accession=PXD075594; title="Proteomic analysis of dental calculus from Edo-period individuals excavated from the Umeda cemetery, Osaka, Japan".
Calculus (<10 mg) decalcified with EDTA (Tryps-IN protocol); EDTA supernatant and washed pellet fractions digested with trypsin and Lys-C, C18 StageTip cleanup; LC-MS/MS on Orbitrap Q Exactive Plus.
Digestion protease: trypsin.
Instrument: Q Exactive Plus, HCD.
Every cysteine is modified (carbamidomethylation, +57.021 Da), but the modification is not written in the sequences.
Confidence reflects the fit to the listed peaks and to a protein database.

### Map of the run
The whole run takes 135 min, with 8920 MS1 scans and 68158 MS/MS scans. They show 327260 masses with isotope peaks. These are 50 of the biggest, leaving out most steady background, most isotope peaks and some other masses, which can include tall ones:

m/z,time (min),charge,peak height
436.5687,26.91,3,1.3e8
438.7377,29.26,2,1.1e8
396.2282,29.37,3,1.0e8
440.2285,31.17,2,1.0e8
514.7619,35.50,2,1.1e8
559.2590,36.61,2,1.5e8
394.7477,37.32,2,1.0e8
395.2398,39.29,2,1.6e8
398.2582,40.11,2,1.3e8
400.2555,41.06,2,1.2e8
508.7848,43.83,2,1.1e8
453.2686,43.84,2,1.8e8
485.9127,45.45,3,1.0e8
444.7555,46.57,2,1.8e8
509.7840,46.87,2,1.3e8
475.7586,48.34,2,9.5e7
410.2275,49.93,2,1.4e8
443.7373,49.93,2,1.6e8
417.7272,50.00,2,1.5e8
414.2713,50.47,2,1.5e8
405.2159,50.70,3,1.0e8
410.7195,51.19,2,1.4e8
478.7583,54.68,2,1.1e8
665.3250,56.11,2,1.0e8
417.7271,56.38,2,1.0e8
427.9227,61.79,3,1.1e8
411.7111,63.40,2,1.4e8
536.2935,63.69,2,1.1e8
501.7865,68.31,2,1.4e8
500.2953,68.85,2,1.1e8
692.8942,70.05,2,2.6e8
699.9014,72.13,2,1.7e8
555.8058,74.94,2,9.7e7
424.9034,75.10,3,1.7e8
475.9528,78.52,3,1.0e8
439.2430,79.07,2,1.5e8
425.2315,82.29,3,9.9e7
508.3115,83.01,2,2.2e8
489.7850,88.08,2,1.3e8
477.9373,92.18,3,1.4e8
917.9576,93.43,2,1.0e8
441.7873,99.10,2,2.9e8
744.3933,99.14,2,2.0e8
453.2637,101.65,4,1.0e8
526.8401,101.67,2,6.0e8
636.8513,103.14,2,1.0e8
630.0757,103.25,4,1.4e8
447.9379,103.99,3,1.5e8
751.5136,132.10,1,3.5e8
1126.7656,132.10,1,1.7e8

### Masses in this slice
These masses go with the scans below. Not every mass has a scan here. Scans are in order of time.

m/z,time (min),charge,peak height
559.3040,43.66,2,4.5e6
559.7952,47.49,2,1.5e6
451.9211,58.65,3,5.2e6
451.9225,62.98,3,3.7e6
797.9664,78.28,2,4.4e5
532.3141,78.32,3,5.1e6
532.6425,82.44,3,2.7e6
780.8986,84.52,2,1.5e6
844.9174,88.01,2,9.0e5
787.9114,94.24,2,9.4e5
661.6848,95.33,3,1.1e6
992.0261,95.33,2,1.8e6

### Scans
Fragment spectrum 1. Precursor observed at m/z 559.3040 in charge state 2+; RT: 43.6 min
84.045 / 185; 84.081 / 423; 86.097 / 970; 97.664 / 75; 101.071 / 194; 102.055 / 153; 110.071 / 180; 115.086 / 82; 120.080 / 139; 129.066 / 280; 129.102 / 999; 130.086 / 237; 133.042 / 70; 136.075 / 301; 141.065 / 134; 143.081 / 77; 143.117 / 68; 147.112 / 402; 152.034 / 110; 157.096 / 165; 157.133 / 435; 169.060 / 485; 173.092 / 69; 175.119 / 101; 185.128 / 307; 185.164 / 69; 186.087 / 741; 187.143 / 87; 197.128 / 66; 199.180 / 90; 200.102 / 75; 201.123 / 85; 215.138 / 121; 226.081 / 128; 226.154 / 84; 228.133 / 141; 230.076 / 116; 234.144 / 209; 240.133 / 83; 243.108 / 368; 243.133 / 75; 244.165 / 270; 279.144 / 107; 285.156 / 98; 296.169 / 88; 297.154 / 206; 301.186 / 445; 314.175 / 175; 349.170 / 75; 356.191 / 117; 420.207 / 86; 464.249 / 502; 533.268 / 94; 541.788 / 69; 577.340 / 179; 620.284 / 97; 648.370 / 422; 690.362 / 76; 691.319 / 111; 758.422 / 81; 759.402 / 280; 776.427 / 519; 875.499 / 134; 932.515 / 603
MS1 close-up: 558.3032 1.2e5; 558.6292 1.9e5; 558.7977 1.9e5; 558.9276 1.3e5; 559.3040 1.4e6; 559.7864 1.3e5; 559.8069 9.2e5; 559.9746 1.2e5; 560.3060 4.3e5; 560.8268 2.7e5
Hits: {"GQGVQAIYGPK": "99%"}
Peak assignments: 84.045: Imm-Q-NH3, 84.081: Imm-K-NH3, 86.097: Imm-L/I, 101.071: Imm-Q, 129.102: y(1)-H2O, 130.086: y(1)-NH3, 136.075: Imm-Y, 147.112: y(1), 157.096: int(GV), 157.133: int(AI-CO), 169.060: b(2)-NH3, 185.128: int(AI), 186.087: b(2), 200.102: int(QA), 226.081: b(3)-NH3, 226.154: y(2)-H2O, 228.133: int(VQ), 243.108: b(3), 244.165: y(2), 285.156: int(QGV), 301.186: y(3), 356.191: int(GVQA), 464.249: y(4), 648.370: y(6), 759.402: y(7)-NH3, 776.427: y(7), 875.499: y(8), 932.515: y(9)

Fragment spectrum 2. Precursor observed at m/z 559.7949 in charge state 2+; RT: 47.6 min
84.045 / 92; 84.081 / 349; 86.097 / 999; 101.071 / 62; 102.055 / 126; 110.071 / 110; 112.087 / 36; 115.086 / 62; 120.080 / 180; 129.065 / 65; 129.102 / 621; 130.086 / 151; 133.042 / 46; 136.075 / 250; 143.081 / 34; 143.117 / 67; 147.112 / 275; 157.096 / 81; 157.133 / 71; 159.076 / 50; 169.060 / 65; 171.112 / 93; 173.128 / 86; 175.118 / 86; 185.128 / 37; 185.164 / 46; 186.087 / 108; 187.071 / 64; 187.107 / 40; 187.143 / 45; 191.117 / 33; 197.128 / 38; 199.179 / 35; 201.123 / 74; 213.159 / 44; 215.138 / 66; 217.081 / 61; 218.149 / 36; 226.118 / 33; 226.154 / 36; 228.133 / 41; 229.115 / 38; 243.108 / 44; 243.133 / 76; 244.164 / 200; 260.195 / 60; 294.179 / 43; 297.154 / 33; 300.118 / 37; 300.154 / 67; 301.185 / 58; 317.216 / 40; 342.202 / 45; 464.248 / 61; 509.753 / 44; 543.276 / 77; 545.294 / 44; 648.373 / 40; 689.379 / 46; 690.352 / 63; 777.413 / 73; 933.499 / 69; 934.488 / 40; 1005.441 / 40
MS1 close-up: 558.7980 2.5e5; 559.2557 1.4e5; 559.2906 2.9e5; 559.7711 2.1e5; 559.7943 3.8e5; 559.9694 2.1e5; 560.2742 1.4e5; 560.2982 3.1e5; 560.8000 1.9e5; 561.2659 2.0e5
Compared with scan 1, this peptide measures about 0.98 Da heavier. The peaks in common include that scan's b(2), b(3), y(1), y(2), y(3), y(4) and y(6). Shifted by that mass: scan 1's y(7) to 777.413, y(9) to 933.499.
Hits: {"GQGVQ[+0.9840]AIYGPK": "99%"}
Peak assignments: 84.045: Imm-Q-NH3, 84.081: Imm-K-NH3, 86.097: Imm-L/I, 101.071: Imm-Q, 129.102: y(1)-H2O, 130.086: y(1)-NH3, 136.075: Imm-Y, 147.112: y(1), 169.060: b(2)-NH3, 186.087: b(2), 226.154: y(2)-H2O, 243.108: b(3), 244.164: y(2), 300.154: int(VQ[+0.9840]A), 301.185: y(3), 464.248: y(4), 648.373: y(6), 777.413: y(7), 933.499: y(9)

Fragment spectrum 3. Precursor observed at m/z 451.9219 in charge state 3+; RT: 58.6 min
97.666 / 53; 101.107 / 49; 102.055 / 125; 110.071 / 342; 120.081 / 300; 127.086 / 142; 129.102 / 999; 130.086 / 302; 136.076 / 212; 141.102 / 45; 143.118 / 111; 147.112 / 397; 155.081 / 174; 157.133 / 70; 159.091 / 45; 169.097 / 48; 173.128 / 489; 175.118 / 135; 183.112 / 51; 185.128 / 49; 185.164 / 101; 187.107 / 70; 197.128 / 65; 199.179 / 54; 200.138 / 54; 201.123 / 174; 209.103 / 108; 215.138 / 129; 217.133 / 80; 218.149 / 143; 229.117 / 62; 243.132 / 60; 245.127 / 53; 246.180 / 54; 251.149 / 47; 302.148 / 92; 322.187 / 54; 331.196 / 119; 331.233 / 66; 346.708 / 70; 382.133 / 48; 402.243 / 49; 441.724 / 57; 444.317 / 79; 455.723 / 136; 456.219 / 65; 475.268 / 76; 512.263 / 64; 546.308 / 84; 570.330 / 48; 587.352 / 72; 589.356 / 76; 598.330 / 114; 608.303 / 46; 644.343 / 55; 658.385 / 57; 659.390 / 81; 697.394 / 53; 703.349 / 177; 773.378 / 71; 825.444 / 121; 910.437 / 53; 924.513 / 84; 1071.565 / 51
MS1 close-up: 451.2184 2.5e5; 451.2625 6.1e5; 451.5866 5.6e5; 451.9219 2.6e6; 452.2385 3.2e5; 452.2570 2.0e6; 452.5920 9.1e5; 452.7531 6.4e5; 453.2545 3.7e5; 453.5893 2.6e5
Hits: {"KGPFVDEHLLAK": "99%"}
Peak assignments: 101.107: a(1), 102.055: Imm-E, 110.071: Imm-H, 120.081: Imm-F, 129.102: y(1)-H2O, 130.086: y(1)-NH3, 147.112: y(1), 169.097: b(2)-NH3, 200.138: y(2)-H2O, 201.123: y(2)-NH3, 218.149: y(2), 302.148: int(GPF), 331.233: y(3), 346.708: y(6)-H2O^2, 382.133: int(DEH), 444.317: y(4), 455.723: b(8)^2, 512.263: b(9)^2, 644.343: b(6), 773.378: b(7), 825.444: y(7), 910.437: b(8), 924.513: y(8)

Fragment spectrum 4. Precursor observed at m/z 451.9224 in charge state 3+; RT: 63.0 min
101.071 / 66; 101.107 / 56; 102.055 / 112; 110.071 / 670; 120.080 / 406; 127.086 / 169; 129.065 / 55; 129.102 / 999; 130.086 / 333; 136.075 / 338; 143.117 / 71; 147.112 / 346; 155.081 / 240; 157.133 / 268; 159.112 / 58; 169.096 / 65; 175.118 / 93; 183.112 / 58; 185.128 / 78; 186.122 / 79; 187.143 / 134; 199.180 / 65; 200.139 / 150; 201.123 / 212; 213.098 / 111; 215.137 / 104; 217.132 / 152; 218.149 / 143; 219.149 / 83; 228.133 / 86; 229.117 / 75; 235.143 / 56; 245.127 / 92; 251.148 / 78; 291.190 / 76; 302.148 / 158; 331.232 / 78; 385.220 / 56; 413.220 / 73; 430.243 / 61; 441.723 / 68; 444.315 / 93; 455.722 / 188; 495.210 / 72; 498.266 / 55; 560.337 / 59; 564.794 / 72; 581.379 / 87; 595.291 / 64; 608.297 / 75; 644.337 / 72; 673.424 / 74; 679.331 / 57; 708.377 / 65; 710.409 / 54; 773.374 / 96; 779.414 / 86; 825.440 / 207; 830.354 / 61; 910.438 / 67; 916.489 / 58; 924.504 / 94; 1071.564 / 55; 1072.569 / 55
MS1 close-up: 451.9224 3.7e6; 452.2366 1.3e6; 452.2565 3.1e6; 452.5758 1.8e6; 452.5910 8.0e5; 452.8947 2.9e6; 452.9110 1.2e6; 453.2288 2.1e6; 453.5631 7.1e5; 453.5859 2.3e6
The same precursor as scan 3, but 4 min later. Recurring here: scan 3's b(8), b(8)^2, y(1), y(2), y(3), y(4), y(7) and y(8).
Hits: {"KGPFVDEHLLAK": "99%"}
Peak assignments: 101.107: a(1), 102.055: Imm-E, 110.071: Imm-H, 120.080: Imm-F, 127.086: int(GP-CO), 129.102: y(1)-H2O, 130.086: y(1)-NH3, 147.112: y(1), 155.081: int(GP), 157.133: int(LA-CO), 169.096: b(2)-NH3, 185.128: int(LA), 186.122: b(2), 200.139: y(2)-H2O, 201.123: y(2)-NH3, 217.132: int(PF-CO), 218.149: y(2), 245.127: int(PF), 251.148: int(HL), 291.190: y(5)^2, 302.148: int(GPF), 331.232: y(3), 413.220: y(7)^2, 430.243: b(4), 444.315: y(4), 455.722: b(8)^2, 581.379: y(5), 644.337: b(6), 710.409: y(6), 773.374: b(7), 825.440: y(7), 910.438: b(8), 924.504: y(8), 1071.564: y(9), 1072.569: y(9) iso1

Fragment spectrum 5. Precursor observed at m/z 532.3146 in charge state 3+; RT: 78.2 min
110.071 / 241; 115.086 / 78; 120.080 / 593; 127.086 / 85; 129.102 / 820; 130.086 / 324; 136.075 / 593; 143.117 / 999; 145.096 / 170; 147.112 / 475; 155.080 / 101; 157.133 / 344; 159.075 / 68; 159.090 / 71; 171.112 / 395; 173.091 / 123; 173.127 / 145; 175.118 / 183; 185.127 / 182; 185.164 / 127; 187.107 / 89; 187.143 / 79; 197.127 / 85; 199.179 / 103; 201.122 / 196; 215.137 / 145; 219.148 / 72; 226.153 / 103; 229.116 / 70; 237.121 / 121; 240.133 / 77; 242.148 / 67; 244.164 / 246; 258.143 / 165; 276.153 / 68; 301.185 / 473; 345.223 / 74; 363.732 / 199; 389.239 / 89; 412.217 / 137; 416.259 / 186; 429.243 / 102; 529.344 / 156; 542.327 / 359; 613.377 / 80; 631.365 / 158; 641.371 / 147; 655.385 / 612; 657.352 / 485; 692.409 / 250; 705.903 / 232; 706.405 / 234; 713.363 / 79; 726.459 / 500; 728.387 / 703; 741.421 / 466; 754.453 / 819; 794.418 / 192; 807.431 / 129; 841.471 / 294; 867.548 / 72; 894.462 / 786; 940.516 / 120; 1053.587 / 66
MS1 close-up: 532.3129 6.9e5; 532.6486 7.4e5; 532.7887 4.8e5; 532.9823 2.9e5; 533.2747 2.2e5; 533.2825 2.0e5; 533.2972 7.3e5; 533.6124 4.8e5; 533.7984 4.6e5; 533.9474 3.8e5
Hits: {"IAGRTVGVLADLQGPK": "99%"}
Peak assignments: 127.086: int(GP-CO), 129.102: y(1)-H2O, 130.086: y(1)-NH3, 147.112: y(1), 155.080: int(GP), 157.133: a(2), 173.127: int(TV-CO), 185.127: b(2), 201.122: int(TV), 226.153: y(2)-H2O, 229.116: int(DL), 240.133: int(TVG-H2O), 242.148: b(3), 244.164: y(2), 258.143: int(TVG), 301.185: y(3), 412.217: y(4)-NH3, 429.243: y(4), 542.327: y(5), 655.385: b(7), 657.352: y(6), 705.903: y(14)^2, 706.405: y(14)^2 iso1, 726.459: a(8), 728.387: y(7), 741.421: y(15)^2, 754.453: b(8), 841.471: y(8)

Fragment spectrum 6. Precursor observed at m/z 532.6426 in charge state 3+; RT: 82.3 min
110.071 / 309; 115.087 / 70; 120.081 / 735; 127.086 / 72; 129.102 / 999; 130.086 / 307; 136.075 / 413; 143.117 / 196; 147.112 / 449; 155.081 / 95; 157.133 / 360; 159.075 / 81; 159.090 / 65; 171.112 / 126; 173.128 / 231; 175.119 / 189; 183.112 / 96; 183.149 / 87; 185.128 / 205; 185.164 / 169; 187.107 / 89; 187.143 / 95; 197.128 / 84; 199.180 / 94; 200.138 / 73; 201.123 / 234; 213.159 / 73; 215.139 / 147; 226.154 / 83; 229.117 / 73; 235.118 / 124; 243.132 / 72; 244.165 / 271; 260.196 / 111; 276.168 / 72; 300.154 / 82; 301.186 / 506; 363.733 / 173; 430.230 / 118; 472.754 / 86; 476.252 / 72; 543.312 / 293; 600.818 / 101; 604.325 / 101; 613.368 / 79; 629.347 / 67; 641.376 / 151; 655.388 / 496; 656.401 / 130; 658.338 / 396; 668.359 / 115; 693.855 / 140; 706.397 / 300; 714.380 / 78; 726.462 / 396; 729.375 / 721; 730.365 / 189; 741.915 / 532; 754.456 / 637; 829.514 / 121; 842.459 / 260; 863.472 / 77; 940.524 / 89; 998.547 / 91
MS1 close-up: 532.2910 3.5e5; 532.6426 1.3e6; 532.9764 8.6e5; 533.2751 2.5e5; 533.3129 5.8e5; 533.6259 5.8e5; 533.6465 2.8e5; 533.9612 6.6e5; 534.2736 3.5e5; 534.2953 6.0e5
Relative to scan 5, the neutral mass is about 0.98 Da heavier. Shared peaks include that scan's b(2), b(7), b(8), y(1), y(2) and y(3). Shifted by that mass: scan 5's y(4) to 430.230, y(5) to 543.312, y(6) to 658.338, y(7) to 729.375, y(8) to 842.459.
Hits: {"IAGRTVGVLADLQ[+0.9840]GPK": "99%"}
Peak assignments: 127.086: int(GP-CO), 129.102: y(1)-H2O, 130.086: y(1)-NH3, 147.112: y(1), 155.081: int(GP), 157.133: a(2), 173.128: int(TV-CO), 183.112: int(TV-H2O), 185.128: b(2), 185.164: int(VL-CO), 201.123: int(TV), 213.159: int(VL), 215.139: int(LQ[+0.9840]-CO), 226.154: y(2)-H2O, 229.117: int(DL), 243.132: int(LQ[+0.9840]), 244.165: y(2), 300.154: int(LAD), 301.186: y(3), 430.230: y(4), 543.312: y(5), 655.388: b(7), 658.338: y(6), 668.359: b(14)-NH3^2, 706.397: y(14)^2, 726.462: a(8), 729.375: y(7), 741.915: y(15)^2, 754.456: b(8), 842.459: y(8), 998.547: y(10)

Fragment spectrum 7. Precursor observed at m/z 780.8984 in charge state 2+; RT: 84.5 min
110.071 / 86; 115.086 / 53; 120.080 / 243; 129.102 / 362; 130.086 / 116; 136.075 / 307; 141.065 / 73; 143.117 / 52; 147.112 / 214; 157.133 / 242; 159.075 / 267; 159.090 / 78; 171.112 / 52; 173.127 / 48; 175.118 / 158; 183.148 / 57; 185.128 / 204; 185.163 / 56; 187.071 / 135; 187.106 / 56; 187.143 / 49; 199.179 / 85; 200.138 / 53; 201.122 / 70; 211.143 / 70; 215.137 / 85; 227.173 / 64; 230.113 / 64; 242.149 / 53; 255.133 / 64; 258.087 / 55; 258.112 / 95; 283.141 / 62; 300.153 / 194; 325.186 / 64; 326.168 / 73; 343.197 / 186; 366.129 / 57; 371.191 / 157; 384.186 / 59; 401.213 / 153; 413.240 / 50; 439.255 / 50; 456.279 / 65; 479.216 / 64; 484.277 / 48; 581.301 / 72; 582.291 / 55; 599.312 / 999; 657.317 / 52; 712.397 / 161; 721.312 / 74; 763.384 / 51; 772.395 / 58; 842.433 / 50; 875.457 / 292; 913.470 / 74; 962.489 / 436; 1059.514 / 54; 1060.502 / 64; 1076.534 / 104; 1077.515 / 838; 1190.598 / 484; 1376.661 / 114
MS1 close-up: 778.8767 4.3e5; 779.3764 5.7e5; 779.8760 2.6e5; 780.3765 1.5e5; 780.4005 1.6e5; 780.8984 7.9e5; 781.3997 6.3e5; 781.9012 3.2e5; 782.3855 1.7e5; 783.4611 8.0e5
Hits: {"LADALDSYIPTPER": "99%"}
Peak assignments: 136.075: Imm-Y, 157.133: a(2), 159.075: int(AD-CO), 175.118: y(1), 183.148: int(IP-CO), 185.128: b(2), 187.071: int(AD), 211.143: int(IP), 300.153: b(3), 343.197: a(4), 366.129: int(DSY), 371.191: b(4), 384.186: y(3)-NH3, 401.213: y(3), 456.279: a(5), 484.277: b(5), 582.291: y(5)-NH3, 712.397: y(6), 875.457: y(7), 962.489: b(9), 1059.514: y(9)-H2O, 1077.515: y(9), 1190.598: y(10), 1376.661: y(12)

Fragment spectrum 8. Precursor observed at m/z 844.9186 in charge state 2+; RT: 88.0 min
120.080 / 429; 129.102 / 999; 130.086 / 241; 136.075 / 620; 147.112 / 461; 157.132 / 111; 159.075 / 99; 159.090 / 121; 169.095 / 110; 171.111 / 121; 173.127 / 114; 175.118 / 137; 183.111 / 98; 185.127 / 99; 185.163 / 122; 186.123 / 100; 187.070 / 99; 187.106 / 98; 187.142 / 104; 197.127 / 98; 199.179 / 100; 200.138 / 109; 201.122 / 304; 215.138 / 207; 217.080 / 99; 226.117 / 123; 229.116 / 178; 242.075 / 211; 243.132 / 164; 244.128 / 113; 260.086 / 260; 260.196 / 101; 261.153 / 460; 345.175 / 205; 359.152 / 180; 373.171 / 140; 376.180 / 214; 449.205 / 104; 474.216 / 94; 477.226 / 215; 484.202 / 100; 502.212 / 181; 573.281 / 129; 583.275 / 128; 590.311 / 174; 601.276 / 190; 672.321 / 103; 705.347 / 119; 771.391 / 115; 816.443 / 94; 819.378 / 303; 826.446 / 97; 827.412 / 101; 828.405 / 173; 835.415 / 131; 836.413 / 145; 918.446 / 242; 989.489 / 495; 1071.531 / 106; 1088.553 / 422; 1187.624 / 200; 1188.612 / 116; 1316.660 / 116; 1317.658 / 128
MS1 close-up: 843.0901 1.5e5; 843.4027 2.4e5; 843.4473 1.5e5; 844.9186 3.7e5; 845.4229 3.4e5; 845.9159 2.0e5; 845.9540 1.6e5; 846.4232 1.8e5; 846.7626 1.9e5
Hits: {"GSDIEVVAVNDLTDNK": "99%"}
Peak assignments: 129.102: y(1)-H2O, 130.086: y(1)-NH3, 147.112: y(1), 171.111: int(VA), 187.142: int(LT-CO), 197.127: int(LT-H2O), 201.122: int(DI-CO), 215.138: int(LT), 217.080: int(TD), 229.116: int(DI), 242.075: b(3)-H2O, 243.132: int(IE), 244.128: y(2)-NH3, 260.086: b(3), 261.153: y(2), 345.175: a(4), 359.152: y(3)-NH3, 373.171: b(4), 376.180: y(3), 474.216: a(5), 477.226: y(4), 484.202: b(5)-H2O, 502.212: b(5), 573.281: y(5)-NH3, 583.275: b(6)-H2O, 590.311: y(5), 601.276: b(6), 705.347: y(6), 771.391: b(8), 819.378: y(7), 836.413: prec-NH3^2, 918.446: y(8), 989.489: y(9), 1071.531: y(10)-NH3, 1088.553: y(10), 1187.624: y(11), 1316.660: y(12), 1317.658: y(12) iso1

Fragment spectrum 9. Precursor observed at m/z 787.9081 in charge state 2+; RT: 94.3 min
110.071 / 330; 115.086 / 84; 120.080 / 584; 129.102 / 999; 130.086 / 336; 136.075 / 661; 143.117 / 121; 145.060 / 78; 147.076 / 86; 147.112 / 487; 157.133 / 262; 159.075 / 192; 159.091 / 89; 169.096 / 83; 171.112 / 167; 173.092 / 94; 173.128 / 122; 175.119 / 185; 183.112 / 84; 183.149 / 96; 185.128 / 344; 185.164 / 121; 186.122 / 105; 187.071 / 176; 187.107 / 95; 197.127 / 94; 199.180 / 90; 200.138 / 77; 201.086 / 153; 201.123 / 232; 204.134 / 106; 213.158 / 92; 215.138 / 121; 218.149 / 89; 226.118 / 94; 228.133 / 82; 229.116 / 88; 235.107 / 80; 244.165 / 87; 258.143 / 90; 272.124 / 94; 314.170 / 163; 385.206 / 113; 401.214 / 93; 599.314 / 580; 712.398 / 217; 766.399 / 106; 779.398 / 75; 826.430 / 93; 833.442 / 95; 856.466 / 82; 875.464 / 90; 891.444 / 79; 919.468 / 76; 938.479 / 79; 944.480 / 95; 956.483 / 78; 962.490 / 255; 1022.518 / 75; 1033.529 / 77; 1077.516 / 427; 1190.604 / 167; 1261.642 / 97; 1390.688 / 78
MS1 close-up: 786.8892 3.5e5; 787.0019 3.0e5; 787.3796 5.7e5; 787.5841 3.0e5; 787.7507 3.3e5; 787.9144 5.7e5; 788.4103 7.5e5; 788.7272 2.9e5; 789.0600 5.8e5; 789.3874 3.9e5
Hits: not identified

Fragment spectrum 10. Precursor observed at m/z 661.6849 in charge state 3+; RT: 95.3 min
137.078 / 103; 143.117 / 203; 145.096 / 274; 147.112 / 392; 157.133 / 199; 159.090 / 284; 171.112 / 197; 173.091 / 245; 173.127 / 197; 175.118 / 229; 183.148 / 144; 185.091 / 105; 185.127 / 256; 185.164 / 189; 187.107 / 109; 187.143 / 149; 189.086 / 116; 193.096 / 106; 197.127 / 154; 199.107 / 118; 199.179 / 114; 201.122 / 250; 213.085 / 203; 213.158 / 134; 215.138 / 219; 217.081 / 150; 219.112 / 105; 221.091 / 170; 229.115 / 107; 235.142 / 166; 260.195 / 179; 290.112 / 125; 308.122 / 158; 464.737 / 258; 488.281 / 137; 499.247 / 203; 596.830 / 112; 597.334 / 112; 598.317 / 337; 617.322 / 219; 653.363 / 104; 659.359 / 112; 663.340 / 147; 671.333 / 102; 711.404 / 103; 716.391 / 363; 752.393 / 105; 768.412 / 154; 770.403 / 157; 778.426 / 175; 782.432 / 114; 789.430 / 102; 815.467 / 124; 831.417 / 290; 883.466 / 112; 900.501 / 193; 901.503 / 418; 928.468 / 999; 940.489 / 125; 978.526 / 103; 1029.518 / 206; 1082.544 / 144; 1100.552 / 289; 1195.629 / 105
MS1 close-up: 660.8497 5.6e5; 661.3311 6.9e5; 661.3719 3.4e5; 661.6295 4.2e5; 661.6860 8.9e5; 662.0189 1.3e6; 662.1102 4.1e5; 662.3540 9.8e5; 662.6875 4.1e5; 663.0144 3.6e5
Hits: {"TAPTTAQVLATPDVEEIAR": "99%"}
Peak assignments: 145.096: a(2), 173.091: b(2), 175.118: y(1), 464.737: y(8)^2, 488.281: y(4), 499.247: int(PTTAQ), 598.317: y(11)-H2O^2, 617.322: y(5), 671.333: b(7), 716.391: y(6), 752.393: b(8)-H2O, 770.403: b(8), 831.417: y(7), 928.468: y(8), 1029.518: y(9), 1082.544: y(10)-H2O, 1100.552: y(10), 1195.629: y(11)-H2O

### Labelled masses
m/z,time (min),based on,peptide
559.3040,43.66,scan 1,GQGVQAIYGPK
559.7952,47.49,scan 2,GQGVQ[+0.9840]AIYGPK
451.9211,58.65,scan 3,KGPFVDEHLLAK
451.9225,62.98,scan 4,KGPFVDEHLLAK
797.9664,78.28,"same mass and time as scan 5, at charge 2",IAGRTVGVLADLQGPK
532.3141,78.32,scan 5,IAGRTVGVLADLQGPK
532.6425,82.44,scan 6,IAGRTVGVLADLQ[+0.9840]GPK
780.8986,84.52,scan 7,LADALDSYIPTPER
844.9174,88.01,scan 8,GSDIEVVAVNDLTDNK
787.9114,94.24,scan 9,not assigned
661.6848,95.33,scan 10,TAPTTAQVLATPDVEEIAR
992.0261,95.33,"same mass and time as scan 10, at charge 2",TAPTTAQVLATPDVEEIAR